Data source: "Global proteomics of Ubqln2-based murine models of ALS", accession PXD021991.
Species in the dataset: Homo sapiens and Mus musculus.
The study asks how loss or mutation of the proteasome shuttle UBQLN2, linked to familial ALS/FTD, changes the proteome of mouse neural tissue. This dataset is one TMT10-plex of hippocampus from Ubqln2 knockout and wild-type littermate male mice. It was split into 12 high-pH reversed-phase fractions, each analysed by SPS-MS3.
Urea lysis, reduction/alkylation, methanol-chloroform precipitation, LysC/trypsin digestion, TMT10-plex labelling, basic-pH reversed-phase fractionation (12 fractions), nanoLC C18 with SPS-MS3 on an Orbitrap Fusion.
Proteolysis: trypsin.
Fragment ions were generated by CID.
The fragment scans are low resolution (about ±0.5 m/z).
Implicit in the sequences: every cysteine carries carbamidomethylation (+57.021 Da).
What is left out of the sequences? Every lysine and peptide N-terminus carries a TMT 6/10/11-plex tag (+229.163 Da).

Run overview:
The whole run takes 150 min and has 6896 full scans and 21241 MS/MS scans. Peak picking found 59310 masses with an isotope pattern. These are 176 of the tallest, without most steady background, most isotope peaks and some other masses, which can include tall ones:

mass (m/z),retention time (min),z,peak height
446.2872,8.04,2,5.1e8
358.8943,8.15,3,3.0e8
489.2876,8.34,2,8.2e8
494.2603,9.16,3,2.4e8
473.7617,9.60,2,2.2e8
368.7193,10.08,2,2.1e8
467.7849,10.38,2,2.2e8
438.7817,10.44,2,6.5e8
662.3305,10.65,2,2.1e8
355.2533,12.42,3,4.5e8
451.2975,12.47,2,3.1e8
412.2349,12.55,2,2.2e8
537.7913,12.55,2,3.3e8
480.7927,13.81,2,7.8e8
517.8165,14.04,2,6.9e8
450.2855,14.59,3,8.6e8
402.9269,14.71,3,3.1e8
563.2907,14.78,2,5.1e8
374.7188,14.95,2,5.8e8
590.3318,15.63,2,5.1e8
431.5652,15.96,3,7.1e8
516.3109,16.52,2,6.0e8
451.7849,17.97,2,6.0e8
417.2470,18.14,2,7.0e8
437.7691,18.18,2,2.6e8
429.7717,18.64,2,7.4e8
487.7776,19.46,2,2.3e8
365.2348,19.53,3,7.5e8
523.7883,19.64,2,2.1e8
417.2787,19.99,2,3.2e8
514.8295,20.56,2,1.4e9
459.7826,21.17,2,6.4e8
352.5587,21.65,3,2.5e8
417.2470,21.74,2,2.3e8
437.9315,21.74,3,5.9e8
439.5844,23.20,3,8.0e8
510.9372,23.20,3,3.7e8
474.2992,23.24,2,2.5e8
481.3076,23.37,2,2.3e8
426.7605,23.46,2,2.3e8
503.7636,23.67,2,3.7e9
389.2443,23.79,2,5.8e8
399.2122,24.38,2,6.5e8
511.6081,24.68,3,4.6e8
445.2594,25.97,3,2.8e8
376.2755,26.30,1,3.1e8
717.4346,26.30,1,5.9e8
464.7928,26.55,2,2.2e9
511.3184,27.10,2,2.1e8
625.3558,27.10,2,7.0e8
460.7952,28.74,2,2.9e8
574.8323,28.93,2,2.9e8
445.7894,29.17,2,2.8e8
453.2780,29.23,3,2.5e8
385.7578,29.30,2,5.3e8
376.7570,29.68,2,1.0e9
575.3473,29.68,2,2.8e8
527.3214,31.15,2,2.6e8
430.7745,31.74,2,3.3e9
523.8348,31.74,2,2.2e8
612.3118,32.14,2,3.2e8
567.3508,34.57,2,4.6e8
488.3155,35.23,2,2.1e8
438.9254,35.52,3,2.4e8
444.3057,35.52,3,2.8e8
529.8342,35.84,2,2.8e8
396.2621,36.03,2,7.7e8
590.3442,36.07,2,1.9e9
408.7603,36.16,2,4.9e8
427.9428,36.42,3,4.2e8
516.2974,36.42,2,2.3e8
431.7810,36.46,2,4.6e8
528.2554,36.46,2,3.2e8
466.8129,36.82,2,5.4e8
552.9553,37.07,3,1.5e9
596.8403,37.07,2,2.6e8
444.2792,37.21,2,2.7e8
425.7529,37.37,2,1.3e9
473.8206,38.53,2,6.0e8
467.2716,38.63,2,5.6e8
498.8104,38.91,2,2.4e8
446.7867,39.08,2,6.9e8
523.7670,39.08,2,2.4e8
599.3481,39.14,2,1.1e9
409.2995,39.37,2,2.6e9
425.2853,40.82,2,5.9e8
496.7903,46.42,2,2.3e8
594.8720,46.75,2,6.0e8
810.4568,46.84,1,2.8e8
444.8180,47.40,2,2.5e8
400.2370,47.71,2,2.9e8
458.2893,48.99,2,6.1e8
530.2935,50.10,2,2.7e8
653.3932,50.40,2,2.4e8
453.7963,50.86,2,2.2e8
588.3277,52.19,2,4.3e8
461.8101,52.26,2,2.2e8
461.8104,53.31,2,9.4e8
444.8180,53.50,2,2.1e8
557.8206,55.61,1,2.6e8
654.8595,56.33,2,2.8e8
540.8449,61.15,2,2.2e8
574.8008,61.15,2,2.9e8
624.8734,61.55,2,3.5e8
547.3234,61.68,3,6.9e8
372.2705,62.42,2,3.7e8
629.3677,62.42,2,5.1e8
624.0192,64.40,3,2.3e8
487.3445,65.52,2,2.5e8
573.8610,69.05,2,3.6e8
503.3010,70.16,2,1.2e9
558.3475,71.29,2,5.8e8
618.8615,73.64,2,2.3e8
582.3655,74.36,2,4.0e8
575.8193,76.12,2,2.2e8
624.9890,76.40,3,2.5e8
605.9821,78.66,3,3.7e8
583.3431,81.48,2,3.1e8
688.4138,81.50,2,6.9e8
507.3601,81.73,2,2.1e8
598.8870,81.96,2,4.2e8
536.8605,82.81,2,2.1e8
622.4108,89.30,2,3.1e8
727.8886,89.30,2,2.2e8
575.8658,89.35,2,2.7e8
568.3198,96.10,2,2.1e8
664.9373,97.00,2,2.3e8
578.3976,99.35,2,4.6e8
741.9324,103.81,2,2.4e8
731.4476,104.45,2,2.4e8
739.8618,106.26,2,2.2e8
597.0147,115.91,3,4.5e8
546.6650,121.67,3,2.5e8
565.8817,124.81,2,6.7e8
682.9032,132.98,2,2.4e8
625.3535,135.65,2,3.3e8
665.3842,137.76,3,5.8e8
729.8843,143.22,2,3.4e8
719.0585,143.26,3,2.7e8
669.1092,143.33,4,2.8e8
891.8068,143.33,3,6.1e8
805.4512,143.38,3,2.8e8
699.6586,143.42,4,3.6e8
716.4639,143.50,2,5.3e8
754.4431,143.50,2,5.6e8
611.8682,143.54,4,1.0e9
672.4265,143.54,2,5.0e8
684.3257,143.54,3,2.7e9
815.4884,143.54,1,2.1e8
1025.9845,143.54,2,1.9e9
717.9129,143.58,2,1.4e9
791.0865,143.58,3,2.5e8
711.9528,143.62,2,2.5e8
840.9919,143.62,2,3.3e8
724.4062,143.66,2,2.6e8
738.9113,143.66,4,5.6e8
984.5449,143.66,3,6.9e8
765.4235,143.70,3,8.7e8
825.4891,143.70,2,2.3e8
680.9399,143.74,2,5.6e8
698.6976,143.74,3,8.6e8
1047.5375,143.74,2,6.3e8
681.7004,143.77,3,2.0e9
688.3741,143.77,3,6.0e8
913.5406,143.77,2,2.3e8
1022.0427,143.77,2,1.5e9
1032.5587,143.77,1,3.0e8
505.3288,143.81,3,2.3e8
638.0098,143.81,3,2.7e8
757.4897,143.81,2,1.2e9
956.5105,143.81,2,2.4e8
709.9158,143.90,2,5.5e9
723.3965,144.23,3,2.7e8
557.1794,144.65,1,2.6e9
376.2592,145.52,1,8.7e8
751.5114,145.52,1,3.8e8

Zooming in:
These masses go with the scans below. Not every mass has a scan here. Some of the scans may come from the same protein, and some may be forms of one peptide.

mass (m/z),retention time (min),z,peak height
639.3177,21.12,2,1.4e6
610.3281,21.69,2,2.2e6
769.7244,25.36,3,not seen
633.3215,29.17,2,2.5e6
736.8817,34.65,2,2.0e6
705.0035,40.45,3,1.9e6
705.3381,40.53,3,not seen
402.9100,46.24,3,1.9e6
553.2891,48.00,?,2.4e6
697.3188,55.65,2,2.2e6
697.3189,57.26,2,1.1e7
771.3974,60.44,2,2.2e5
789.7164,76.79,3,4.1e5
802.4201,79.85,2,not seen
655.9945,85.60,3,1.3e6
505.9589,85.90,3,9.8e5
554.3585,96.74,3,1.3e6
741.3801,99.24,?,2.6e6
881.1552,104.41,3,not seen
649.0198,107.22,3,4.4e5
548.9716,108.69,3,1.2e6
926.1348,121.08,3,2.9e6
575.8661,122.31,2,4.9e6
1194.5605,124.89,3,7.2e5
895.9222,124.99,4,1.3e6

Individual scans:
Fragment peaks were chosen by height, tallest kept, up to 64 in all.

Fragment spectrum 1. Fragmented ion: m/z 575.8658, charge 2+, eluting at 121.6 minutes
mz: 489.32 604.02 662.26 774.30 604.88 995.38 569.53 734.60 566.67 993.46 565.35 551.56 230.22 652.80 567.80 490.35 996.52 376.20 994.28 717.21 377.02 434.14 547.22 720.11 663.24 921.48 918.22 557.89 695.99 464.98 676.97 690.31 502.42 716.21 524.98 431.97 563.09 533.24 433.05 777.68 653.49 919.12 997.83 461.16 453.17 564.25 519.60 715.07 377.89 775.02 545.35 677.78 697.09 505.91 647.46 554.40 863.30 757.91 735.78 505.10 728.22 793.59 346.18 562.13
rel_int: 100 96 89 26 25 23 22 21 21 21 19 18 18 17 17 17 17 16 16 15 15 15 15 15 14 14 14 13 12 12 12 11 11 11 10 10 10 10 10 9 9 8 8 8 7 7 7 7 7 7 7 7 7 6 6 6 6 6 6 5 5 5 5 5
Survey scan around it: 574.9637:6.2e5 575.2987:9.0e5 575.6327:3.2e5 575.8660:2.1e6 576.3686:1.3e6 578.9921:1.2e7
ID: not identified

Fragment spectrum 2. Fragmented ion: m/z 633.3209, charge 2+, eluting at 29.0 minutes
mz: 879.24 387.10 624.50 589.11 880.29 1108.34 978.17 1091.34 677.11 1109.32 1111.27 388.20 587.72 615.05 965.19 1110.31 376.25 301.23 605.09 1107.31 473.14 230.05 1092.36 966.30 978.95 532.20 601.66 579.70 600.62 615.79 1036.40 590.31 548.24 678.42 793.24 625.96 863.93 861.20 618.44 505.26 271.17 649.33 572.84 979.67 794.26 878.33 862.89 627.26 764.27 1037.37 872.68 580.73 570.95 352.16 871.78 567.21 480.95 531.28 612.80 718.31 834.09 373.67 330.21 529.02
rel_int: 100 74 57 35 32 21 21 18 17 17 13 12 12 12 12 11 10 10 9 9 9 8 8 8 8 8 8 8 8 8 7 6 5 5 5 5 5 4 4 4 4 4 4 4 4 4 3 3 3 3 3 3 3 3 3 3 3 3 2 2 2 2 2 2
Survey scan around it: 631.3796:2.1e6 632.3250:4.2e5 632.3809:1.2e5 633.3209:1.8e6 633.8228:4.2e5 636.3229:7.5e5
ID: ASCESDVLR
Confidence: 0.99
Protein: Insulin-like growth factor 1 receptor (Igf1r, Q60751)
Fragment annotation: y3 387.10, y5 589.11, y6 718.31, y7 878.33, y8 965.19, b1 301.23, b3 548.24, b4 677.11, b5 764.27, b6 879.24, b7 978.17, b8 1091.34, p-H2O++ 624.50, b6 isotope 880.29, y8 isotope 966.30, b8 isotope 1092.36

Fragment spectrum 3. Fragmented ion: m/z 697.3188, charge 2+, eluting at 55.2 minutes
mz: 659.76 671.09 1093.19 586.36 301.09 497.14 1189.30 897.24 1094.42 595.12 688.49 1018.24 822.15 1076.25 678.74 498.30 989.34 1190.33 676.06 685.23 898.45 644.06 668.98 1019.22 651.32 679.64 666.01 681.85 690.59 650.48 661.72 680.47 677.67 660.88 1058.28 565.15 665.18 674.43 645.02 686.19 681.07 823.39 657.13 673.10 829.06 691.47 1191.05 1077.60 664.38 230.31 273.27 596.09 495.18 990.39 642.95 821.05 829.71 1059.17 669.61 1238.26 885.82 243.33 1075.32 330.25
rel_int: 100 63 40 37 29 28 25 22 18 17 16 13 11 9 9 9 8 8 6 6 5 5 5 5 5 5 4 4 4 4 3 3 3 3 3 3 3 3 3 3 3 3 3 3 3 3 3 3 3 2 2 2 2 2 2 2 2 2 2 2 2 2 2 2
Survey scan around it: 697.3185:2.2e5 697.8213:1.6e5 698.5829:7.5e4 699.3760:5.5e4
ID: APVN(+0.98)GCCSLEG
Confidence: 0.95
Protein: cGMP-dependent 3',5'-cyclic phosphodiesterase (Pde2a, Q922S4)
Fragment annotation: y5 565.15, y8 897.24, y10 1093.19, b1 301.09, b3 497.14, b6 829.06, b7 989.34, b8 1076.25, b9 1189.30, y10-H2O 1075.32, b4-NH3 595.12, b5-H2O 651.32, b8-H2O 1058.28, b3 isotope 498.30, b4-NH3 isotope 596.09, b7 isotope 990.39, b9 isotope 1190.33

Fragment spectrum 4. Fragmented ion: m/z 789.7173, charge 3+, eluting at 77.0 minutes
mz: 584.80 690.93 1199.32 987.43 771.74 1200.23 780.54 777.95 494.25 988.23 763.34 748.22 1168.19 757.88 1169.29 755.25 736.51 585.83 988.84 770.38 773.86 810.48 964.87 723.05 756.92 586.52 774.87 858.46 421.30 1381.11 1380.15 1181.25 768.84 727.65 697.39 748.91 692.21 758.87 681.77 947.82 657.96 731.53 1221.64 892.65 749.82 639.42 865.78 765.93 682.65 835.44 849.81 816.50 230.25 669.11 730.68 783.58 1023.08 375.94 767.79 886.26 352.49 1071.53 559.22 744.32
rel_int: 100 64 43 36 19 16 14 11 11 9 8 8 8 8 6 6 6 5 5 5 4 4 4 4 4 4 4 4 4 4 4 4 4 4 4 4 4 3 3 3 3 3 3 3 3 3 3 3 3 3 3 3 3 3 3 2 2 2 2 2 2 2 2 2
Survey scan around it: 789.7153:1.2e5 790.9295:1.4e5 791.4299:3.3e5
ID: AITAGSQEPDPPPEPMSEER
Confidence: 0.90
Protein: Hsp70-binding protein 1 (Hspbp1, Q99P31)
Fragment annotation: y6 748.22, y10 1168.19, y10++ 584.80, y12++ 690.93, y13++ 755.25, b7 858.46, b8 987.43, b8++ 494.25, b10 1199.32, b12++ 697.39, b8 isotope 988.23, y10 isotope 1169.29, b10 isotope 1200.23

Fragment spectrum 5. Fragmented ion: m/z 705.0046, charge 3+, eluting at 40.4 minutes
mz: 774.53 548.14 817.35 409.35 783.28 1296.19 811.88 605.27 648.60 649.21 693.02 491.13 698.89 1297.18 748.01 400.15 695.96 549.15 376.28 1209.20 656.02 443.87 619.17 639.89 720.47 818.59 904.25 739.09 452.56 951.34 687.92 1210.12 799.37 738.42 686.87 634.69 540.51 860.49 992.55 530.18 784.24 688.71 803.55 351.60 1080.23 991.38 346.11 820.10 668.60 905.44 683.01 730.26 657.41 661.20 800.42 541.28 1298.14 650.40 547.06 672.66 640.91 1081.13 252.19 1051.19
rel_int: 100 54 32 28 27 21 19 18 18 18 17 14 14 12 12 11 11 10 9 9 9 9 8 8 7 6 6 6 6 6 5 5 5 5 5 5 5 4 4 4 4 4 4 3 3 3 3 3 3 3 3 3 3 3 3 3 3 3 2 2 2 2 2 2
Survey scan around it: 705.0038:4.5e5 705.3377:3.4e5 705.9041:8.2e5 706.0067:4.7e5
ID: TQNSCMEESPTAGDK
Confidence: 0.99
Protein: Isoform 2 of Sodium/potassium/calcium exchanger 2 (Slc24a2, Q8BUN9-2)
Fragment annotation: y1 376.28, y2 491.13, y3 548.14, y4 619.17, y6 817.35, y6++ 409.35, y7 904.25, y7++ 452.56, b5 820.10, b6 951.34, b7 1080.23, b8 1209.20, b8++ 605.27, b9 1296.19, b9++ 648.60, b11++ 748.01, b12++ 783.28, b13++ 811.88, y3-H2O 530.18, y6-H2O 799.37, y7-H2O++ 443.87, b12-H2O++ 774.53, p-H2O+++ 698.89, y3 isotope 549.15, y6-H2O isotope 800.42, y7 isotope 905.44, b7 isotope 1081.13, b8 isotope 1210.12, b9 isotope 1297.18

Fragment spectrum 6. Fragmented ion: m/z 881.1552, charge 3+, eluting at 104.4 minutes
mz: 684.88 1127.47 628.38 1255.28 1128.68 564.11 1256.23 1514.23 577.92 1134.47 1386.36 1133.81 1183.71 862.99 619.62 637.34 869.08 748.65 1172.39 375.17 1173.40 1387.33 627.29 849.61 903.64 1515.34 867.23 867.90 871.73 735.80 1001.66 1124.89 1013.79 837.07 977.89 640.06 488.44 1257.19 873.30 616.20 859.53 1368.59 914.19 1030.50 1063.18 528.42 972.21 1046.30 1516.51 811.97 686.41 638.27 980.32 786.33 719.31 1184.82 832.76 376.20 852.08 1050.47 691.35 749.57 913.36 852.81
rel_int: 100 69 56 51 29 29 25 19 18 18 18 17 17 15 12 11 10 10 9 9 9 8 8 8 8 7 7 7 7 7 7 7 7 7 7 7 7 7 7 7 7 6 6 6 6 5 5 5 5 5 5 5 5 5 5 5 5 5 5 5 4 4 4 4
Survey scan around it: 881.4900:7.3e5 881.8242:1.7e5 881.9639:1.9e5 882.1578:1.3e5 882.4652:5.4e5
ID: GLQVGQTSTATIQPSQQAQIVTR
Confidence: 0.99
Protein: TOX high mobility group box family member 4 (Tox4, Q8BU11)
Fragment annotation: y3 375.17, y5 616.20, y9 1030.50, y10 1127.47, y10++ 564.11, y11 1255.28, y11++ 628.38, y12 1368.59, y12++ 684.88, b4 627.29, b7 913.36, b10 1172.39, b11++ 637.34, b17++ 977.89, b20++ 1134.47, b21++ 1183.71, b13-H2O++ 748.65, y11-H2O++ or y11-NH3++ 619.62, y11 isotope 1256.23

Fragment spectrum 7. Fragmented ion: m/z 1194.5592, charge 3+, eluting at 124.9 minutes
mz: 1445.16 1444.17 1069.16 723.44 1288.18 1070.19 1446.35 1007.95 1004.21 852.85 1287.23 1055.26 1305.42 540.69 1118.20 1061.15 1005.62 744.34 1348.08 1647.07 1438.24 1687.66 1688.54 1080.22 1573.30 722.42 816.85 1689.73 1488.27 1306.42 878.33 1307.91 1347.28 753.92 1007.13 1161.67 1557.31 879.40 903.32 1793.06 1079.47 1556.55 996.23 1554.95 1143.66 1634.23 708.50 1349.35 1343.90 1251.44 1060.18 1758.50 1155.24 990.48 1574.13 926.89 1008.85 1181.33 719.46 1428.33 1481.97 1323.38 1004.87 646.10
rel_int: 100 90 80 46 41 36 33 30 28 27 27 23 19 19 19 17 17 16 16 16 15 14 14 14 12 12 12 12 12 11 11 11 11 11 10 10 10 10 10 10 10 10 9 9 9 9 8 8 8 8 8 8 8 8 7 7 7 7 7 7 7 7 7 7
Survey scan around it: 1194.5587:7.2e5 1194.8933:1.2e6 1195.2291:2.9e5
ID: RDN(+0.98)SDFDLLTVSETANEPPQDEGNSFNSPR
Confidence: 0.70
Protein: Eukaryotic translation initiation factor 3 subunit D (Eif3d, O70194), if the peptide is right
Fragment annotation: y8 878.33, y9 1007.13, y12 1347.28, y13 1444.17, y14 1573.30, y15 1687.66, y16 1758.50, y23++ 1251.44, b7 1080.22, b7++ 540.69, b11++ 753.92, b16++ 1004.87, b17++ 1069.16, b18++ 1118.20, b21++ 1288.18, b24++ 1438.24, b25++ 1481.97, b26++ 1554.95, y9-NH3 990.48, y14-NH3 1556.55, y13 isotope 1445.16, y14 isotope 1574.13, y15 isotope 1688.54

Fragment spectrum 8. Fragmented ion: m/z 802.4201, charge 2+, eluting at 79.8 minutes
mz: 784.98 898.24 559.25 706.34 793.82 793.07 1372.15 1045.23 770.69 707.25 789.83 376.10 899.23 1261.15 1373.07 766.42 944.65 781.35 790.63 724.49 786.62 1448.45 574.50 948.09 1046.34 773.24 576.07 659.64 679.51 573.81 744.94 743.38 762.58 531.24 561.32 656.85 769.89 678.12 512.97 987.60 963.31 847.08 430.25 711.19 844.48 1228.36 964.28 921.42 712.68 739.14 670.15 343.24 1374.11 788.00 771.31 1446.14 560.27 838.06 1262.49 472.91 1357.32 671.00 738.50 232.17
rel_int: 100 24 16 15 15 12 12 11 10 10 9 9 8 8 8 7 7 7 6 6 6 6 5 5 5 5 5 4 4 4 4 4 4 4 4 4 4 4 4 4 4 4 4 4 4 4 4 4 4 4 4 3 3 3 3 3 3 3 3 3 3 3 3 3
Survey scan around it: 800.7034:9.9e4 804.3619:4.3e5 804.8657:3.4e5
ID: LSEFPPASQADGR
Confidence: 0.85
Protein: Isoform 2 of Sodium/potassium/calcium exchanger 2 (Slc24a2, Q8BUN9-2) (or a close relative)
Fragment annotation: y2 232.17, y9 898.24, y10 1045.23, b1 343.24, b2 430.25, b3 559.25, b4 706.34, b5-H2O 784.98, a3 531.24, p-H2O++ 793.07, b3 isotope 560.27, y9 isotope 899.23, y10 isotope 1046.34

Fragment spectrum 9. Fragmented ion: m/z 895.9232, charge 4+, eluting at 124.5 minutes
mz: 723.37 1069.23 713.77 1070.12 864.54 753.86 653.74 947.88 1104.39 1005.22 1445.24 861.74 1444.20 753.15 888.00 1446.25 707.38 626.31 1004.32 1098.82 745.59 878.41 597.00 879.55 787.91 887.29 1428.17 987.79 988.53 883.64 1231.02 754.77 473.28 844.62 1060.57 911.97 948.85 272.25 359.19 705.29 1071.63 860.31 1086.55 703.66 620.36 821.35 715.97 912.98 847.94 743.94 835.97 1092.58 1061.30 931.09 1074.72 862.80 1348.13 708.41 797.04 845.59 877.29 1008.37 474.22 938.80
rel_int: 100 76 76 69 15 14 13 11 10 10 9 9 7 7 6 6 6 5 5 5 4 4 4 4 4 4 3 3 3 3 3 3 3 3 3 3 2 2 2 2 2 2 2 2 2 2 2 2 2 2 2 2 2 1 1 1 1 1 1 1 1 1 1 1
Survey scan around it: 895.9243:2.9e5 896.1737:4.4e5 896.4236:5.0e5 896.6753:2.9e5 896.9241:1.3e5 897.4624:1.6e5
ID: RDNSDFDLLTVSETANEPPQDEGNSFNSPR
Confidence: 0.99
Protein: Eukaryotic translation initiation factor 3 subunit D (Eif3d, O70194)
Fragment annotation: y2 272.25, y3 359.19, y6 707.38, y8 878.41, y15++ 844.62, b8++ 597.00, b9++ 653.74, b11++ 753.86, b13++ 861.74, b14++ 911.97, b15++ 947.88, b17++ 1069.23, y8-H2O 860.31, y10-H2O 1104.39, y6 isotope 708.41

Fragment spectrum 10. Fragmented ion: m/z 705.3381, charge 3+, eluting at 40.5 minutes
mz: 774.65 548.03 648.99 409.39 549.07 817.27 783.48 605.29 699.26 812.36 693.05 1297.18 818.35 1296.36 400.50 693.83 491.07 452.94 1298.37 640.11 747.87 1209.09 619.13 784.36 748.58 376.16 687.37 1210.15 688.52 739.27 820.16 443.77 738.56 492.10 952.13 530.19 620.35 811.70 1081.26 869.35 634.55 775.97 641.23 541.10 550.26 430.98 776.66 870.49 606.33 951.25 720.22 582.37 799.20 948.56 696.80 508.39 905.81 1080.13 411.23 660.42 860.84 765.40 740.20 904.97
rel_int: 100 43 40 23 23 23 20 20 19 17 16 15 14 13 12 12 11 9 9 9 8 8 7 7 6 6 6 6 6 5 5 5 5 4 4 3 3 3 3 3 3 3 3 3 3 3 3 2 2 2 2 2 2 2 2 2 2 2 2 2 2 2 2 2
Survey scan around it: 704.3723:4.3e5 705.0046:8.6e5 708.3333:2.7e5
ID: TQNSCMEESPTAGDK isolated at M+1
Confidence: 0.99
Protein: Isoform 2 of Sodium/potassium/calcium exchanger 2 (Slc24a2, Q8BUN9-2)
Fragment annotation: y1 376.16, y2 491.07, y3 548.03, y4 619.13, y5 720.22, y6 817.27, y7++ 452.94, b5 820.16, b6 951.25, b7 1080.13, b8++ 605.29, b9 1296.36, b9++ 648.99, b12++ 783.48, b13++ 811.70, b14++ 869.35, y3-H2O 530.19, y6-H2O 799.20, b12-H2O++ 774.65, a2 430.98, b9-H2O++ or b9-NH3++ 640.11, y2 isotope 492.10, y6 isotope 818.35

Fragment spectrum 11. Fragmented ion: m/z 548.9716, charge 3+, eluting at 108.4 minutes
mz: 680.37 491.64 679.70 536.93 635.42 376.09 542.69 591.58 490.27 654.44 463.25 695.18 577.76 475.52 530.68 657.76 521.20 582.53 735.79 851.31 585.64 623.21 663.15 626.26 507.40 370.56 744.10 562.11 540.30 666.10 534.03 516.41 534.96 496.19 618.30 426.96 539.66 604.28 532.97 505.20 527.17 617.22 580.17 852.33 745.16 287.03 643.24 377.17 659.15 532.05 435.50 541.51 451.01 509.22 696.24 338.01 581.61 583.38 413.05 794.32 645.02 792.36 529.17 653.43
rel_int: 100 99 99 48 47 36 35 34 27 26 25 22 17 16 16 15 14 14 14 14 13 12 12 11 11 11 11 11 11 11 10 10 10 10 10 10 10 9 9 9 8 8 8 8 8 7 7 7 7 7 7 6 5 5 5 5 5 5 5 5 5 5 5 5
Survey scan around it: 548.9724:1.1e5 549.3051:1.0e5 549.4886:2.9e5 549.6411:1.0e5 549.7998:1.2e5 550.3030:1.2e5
ID: unknown

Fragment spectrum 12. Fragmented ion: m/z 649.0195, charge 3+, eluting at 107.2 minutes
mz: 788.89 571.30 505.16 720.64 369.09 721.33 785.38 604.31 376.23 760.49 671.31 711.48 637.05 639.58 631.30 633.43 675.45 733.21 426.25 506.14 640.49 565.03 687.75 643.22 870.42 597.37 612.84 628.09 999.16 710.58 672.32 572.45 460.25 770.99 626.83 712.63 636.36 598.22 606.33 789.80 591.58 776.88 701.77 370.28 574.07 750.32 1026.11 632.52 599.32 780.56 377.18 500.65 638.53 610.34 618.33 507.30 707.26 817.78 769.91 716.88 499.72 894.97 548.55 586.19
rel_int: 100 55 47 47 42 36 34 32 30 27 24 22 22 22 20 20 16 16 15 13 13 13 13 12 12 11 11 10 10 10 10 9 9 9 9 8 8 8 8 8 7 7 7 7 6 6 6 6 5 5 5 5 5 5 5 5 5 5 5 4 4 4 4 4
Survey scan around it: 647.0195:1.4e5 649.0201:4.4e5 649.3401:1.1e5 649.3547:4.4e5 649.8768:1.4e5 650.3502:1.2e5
ID: NLNPPSSSWEVEK
Confidence: 0.99
Protein: 5-azacytidine-induced protein 2 (Azi2, Q9QYP6)
Fragment annotation: y1 376.23, y2 505.16, y3 604.31, y5++ 460.25, y9++ 639.58, y10++ 687.75, b3 571.30, b10++ 671.31, b11++ 720.64, b12++ 785.38, p-H2O+++ 643.22, y1 isotope 377.18, y2 isotope 506.14, b3 isotope 572.45

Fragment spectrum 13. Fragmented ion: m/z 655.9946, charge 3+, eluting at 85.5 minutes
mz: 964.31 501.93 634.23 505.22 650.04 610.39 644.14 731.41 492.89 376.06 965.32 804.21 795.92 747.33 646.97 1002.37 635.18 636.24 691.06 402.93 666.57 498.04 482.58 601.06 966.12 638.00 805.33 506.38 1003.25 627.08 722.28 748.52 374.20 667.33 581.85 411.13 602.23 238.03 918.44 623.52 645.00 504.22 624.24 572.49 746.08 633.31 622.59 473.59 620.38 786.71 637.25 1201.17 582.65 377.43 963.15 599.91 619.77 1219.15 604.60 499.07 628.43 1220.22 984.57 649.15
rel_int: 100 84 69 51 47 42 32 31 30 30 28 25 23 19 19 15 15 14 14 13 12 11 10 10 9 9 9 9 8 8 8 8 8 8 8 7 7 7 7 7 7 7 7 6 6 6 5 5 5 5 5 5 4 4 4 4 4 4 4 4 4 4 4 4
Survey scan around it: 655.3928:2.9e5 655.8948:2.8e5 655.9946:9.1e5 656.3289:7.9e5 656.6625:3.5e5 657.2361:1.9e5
ID: ECGDLCPGTLEEK
Confidence: 0.99
Protein: Insulin-like growth factor 1 receptor (Igf1r, Q60751)
Fragment annotation: y1 376.06, y2 505.22, y3 634.23, y4 747.33, y4++ 374.20, y7 1002.37, y7++ 501.93, y8++ 581.85, y9++ 638.00, b4 691.06, b6 964.31, b6++ 482.58, b9++ 610.39, b10++ 666.57, b11++ 731.41, b12++ 795.92, y7-H2O++ 492.89, b6-H2O++ 473.59, b9-H2O++ 601.06, b11-H2O++ 722.28, b12-H2O++ 786.71, b5 or y12++ 804.21, p-H2O+++ 650.04, y2 isotope 506.38, y3 isotope 635.18, y4 isotope 748.52, b6 isotope 965.32, y7 isotope 1003.25

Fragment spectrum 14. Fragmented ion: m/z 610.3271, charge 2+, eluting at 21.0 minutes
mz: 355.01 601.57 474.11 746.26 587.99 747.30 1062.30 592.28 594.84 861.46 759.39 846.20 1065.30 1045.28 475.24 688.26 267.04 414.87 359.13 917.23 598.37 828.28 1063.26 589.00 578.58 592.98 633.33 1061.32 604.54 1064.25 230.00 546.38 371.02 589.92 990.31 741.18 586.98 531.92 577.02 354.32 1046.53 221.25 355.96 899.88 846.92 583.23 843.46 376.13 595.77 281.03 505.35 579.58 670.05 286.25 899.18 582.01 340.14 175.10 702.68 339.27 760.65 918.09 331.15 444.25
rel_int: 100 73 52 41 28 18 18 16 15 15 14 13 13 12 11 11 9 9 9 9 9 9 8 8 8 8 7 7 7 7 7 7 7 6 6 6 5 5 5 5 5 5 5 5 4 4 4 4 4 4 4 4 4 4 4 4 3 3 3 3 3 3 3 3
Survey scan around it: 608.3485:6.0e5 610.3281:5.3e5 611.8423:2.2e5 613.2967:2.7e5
ID: EDLTASAQR
Confidence: 0.99
Protein: Zinc finger RNA binding protein 2 (Zfr2, E9Q5M4)
Fragment annotation: y1 175.10, y5++ 267.04, y6 633.33, y7 746.26, y8 861.46, b1 359.13, b2 474.11, b4 688.26, b5 759.39, b6 846.20, b7 917.23, b8 1045.28, y8-H2O 843.46, b5-H2O 741.18, b6-H2O 828.28, a1 331.15, p-H2O++ 601.57, b2 isotope 475.24, y7 isotope 747.30, b7 isotope 918.09

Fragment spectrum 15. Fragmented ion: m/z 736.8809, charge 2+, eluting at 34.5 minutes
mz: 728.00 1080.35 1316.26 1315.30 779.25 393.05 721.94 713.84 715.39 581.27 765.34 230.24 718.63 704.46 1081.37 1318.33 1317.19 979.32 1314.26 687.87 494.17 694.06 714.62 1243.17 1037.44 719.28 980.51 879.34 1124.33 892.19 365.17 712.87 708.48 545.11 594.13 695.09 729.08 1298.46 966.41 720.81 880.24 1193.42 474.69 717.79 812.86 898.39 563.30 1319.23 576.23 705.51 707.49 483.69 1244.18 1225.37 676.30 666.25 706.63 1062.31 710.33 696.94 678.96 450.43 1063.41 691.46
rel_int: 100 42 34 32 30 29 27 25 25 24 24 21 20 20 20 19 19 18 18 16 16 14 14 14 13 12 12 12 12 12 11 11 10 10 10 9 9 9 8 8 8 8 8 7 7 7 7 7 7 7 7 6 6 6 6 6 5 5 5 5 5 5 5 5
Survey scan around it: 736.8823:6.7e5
ID: YTSLANSASSSR
Confidence: 0.99
Protein: Testis development-related protein (Tdrp, Q8C5P7)
Fragment annotation: y6 594.13, y8 779.25, y9 892.19, y10 979.32, y11 1080.35, b1 393.05, b2 494.17, b3 581.27, b4 694.06, b5 765.34, b6 879.34, b7 966.41, b8 1037.44, b9 1124.33, b11 1298.46, y6-H2O 576.23, y11-H2O 1062.31, b3-H2O 563.30, b4-H2O 676.30, b10-H2O 1193.42, a1 365.17, a4 666.25, p-H2O++ 728.00, b6 isotope 880.24, y10 isotope 980.51, y11 isotope 1081.37

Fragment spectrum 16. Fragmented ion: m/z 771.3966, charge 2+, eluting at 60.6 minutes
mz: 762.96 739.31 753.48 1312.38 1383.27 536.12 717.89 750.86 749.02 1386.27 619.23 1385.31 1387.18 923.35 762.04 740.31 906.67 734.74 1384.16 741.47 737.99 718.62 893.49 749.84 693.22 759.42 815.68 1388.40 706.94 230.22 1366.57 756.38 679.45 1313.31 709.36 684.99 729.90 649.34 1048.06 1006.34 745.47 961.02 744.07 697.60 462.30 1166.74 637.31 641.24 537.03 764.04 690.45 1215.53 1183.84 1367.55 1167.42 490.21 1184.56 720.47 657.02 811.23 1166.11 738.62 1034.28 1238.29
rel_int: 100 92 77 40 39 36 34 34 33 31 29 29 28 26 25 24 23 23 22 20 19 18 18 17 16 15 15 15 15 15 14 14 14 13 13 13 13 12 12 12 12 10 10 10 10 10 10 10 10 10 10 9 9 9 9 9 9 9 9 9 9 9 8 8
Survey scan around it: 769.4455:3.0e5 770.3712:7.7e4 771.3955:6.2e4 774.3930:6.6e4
ID: PYECNICK
Confidence: 0.50
Runners-up: PYECNLCK (prob. 0.50)
Protein: Zinc finger and BTB domain-containing protein 7A (Zbtb7a, O88939)
Fragment annotation for the leading candidate: y2 536.12, y3 649.34, y5 923.35, y7 1215.53, b2 490.21, b3 619.23, b5 893.49, b6 1006.34, a2 or y5++ 462.30, y2 isotope 537.03

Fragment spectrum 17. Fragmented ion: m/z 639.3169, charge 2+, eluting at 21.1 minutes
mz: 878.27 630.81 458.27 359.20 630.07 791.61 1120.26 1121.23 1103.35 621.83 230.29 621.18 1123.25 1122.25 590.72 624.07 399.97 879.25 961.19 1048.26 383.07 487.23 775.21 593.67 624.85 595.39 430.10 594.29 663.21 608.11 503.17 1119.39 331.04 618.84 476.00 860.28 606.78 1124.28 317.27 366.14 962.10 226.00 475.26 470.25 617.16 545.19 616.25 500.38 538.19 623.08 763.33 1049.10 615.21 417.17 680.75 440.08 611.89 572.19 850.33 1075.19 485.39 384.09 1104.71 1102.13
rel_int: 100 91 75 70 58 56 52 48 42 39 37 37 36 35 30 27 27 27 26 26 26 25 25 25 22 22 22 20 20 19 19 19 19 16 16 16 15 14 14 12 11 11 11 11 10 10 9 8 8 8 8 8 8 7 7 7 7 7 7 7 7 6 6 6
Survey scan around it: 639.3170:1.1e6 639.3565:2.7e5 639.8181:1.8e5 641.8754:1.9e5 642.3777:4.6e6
ID: SWCQSPQR
Confidence: 0.99
Protein: Kinesin-like protein KIF3C (Kif3c, O35066)
Fragment annotation: y3 399.97, y4 487.23, y5 615.21, y6 775.21, y7 961.19, b1 317.27, b2 503.17, b3 663.21, b5 878.27, b7 1103.35, y3-NH3 383.07, b2-H2O 485.39, b5-H2O 860.28, a2 475.26, a4 763.33, a5 850.33, p-H2O++ 630.07, y3-NH3 isotope 384.09, b5 isotope 879.25, y7 isotope 962.10

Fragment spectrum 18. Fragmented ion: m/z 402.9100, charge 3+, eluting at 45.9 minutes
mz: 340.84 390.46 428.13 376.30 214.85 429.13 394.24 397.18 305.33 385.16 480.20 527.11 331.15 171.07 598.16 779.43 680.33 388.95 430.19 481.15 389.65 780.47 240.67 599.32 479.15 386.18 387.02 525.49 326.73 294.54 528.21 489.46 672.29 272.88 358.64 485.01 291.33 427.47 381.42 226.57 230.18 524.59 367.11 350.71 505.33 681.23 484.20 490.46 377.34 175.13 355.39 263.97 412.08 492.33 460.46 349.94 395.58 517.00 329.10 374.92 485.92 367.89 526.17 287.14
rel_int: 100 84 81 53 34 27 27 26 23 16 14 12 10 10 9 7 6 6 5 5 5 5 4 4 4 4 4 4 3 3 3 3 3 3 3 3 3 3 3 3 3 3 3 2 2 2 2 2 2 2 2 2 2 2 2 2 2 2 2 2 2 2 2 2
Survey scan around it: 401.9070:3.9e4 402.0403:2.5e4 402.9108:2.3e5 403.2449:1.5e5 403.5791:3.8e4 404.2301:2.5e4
ID: LHEAVPGVR
Confidence: 0.98
Protein: SHC-transforming protein 2 (Shc2, Q8BMC3)
Fragment annotation: y3 331.15, y4 428.13, y4++ 214.85, y5 527.11, y6 598.16, b2 480.20, b3++ 305.33, b4 680.33, b4++ 340.84, b5 779.43, b5++ 390.46, p-H2O+++ 397.18, y4 isotope 429.13, b2 isotope 481.15, y5 isotope 528.21, y6 isotope 599.32, b4 isotope 681.23

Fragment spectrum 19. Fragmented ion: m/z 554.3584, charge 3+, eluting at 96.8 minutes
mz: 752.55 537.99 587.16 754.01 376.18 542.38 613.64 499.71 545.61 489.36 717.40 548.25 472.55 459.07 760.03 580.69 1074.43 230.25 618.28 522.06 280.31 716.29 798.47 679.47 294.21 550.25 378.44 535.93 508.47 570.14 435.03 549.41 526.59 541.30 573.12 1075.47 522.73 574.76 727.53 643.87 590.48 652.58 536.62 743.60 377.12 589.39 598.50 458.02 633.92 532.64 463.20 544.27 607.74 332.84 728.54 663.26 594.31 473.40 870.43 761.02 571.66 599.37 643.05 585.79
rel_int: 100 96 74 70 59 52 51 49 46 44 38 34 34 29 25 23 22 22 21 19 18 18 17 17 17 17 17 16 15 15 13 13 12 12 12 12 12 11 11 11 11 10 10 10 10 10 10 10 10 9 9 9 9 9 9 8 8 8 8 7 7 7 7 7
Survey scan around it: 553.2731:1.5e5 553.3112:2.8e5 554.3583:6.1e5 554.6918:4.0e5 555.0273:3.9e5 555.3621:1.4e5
ID: KPPYVELK
Confidence: 0.95
Protein: Testis-expressed protein 2 (Tex2, Q6ZPJ0)
Fragment annotation: y1 376.18, y3 618.28, y4 717.40, y7 1074.43, y7++ 537.99, b1++ 294.21, b4++ 472.55, b5++ 522.73, y2 or y6++ 489.36, b6++ or b1 587.16, p-H2O+++ 548.25, y1 isotope 377.12, y7 isotope 1075.47

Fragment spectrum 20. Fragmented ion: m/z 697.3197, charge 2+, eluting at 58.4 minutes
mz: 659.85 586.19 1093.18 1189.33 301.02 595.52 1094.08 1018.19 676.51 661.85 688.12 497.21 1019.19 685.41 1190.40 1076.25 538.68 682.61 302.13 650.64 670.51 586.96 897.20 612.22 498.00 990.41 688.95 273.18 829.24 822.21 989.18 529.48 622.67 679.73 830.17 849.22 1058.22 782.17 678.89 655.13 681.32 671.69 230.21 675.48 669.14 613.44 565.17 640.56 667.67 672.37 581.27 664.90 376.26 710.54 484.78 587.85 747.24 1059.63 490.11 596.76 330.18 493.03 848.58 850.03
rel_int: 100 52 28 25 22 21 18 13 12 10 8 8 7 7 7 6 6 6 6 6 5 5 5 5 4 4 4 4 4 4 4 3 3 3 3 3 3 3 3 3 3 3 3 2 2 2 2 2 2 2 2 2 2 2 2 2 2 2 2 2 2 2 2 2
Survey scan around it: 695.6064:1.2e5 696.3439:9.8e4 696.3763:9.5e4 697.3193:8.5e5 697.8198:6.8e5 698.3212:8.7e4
The same precursor as scan 3, but 3 min later. Recurring here: that scan's b1, b3, b6, b7, b9, y5, y8 and y10.
ID: APVN(+0.98)GCCSLEG
Confidence: 0.99
Protein: cGMP-dependent 3',5'-cyclic phosphodiesterase (Pde2a, Q922S4)
Fragment annotation: y5 565.17, y7 782.17, y8 897.20, y10 1093.18, b1 301.02, b3 497.21, b4 612.22, b5 669.14, b6 829.24, b7 989.18, b9 1189.33, b8-H2O 1058.22, a1 273.18, p-H2O++ 688.12, y10 isotope 1094.08, b9 isotope 1190.40

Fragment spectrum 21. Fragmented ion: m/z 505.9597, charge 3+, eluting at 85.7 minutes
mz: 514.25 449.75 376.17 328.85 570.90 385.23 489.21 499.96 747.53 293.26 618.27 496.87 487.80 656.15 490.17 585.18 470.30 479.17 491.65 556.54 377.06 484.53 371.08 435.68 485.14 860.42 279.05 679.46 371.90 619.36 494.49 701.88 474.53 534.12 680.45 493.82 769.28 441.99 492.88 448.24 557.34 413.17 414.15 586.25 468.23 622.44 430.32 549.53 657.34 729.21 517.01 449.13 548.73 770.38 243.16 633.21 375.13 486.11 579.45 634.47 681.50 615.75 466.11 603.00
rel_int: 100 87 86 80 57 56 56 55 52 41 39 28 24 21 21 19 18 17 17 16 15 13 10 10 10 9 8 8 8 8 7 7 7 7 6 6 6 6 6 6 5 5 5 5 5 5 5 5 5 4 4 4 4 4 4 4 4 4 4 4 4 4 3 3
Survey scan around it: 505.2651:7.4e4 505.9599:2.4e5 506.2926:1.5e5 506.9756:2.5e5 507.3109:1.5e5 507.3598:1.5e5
ID: MSHALEEIK
Confidence: 0.99
Protein: KH domain-containing, RNA-binding, signal transduction-associated protein 2 (Khdrbs2, Q9WU01)
Fragment annotation: y1 376.17, y2 489.21, y3 618.27, y5 860.42, b2 448.24, b3 585.18, b3++ 293.26, b4 656.15, b4++ 328.85, b5 769.28, b5++ 385.23, b6++ 449.75, b7++ 514.25, b8++ 570.90, p-H2O+++ 499.96, y1 isotope 377.06, y2 isotope 490.17, b3 isotope 586.25, y3 isotope 619.36, b4 isotope 657.34

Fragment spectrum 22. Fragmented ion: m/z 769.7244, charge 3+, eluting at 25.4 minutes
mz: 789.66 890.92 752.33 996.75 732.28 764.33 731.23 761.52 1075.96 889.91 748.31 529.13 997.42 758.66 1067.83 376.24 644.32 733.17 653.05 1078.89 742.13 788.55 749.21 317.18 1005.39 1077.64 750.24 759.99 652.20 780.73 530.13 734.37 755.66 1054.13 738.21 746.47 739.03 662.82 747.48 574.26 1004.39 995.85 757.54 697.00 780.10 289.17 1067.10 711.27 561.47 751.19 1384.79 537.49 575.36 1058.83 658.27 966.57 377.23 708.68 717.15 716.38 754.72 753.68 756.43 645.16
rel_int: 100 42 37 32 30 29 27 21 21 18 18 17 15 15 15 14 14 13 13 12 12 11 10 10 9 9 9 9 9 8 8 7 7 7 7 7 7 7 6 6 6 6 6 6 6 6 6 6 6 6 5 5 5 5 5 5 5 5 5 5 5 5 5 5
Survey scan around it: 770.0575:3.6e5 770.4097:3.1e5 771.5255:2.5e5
ID: SPDSDSVSPGPQRPPPSSQR
Confidence: 0.90
Protein: Zinc finger RNA binding protein 2 (Zfr2, E9Q5M4)
Fragment annotation: y5 574.26, y12++ 652.20, y17++ 889.91, y19++ 995.85, b1 317.18, b3 529.13, b5 731.23, b8 1004.39, b19++ 1067.10, b13-H2O++ 761.52, a1 289.17, b3 isotope 530.13

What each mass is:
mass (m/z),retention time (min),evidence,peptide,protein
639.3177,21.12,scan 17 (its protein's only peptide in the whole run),SWCQSPQR,Kif3c (rests on one peptide)
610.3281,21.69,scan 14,EDLTASAQR,Zfr2
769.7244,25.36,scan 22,SPDSDSVSPGPQRPPPSSQR,Zfr2
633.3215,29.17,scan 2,ASCESDVLR,Igf1r
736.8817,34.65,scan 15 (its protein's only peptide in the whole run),YTSLANSASSSR,Tdrp (rests on one peptide)
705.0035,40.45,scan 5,TQNSCMEESPTAGDK,Slc24a2
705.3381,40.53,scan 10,TQNSCMEESPTAGDK isolated at M+1,Slc24a2
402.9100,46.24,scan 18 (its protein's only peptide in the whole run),LHEAVPGVR,Shc2 (rests on one peptide)
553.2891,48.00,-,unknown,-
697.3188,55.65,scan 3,APVN(+0.98)GCCSLEG,Pde2a
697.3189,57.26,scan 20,APVN(+0.98)GCCSLEG,Pde2a
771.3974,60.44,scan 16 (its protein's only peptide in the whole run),PYECNICK (I or L uncertain),Zbtb7a (rests on one peptide)
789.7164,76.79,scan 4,AITAGSQEPDPPPEPMSEER,Hspbp1
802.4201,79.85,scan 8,LSEFPPASQADGR,Slc24a2 (or a close relative)
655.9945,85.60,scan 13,ECGDLCPGTLEEK,Igf1r
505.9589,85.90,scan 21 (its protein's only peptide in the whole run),MSHALEEIK,Khdrbs2 (rests on one peptide)
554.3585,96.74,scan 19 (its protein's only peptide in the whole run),KPPYVELK,Tex2 (rests on one peptide)
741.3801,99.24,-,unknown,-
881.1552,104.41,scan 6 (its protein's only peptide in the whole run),GLQVGQTSTATIQPSQQAQIVTR,Tox4 (rests on one peptide)
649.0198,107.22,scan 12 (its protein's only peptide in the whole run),NLNPPSSSWEVEK,Azi2 (rests on one peptide)
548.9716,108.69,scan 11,unknown,-
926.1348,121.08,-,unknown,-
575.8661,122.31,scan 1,unknown,-
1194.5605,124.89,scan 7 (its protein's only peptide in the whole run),RDN(+0.98)SDFDLLTVSETANEPPQDEGNSFNSPR (uncertain),"Eif3d, if the peptide is right (rests on one peptide)"
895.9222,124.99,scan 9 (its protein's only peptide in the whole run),RDNSDFDLLTVSETANEPPQDEGNSFNSPR,Eif3d (rests on one peptide)

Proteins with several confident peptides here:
- Scans 2 and 13: 2 peptides of Insulin-like growth factor 1 receptor (Igf1r, Q60751). These scans cover residues 177-189 and 487-495 of its 1373 residues.
- Scans 5, 8 and 10: 2 peptides of Isoform 2 of Sodium/potassium/calcium exchanger 2 (Slc24a2, Q8BUN9-2). These scans cover residues 312-324 and 366-380 of its 711 residues. 1 of the peptides could also come from a close relative.
- Scans 14 and 22: 2 peptides of Zinc finger RNA binding protein 2 (Zfr2, E9Q5M4). These scans cover residues 130-149 and 807-815 of its 874 residues.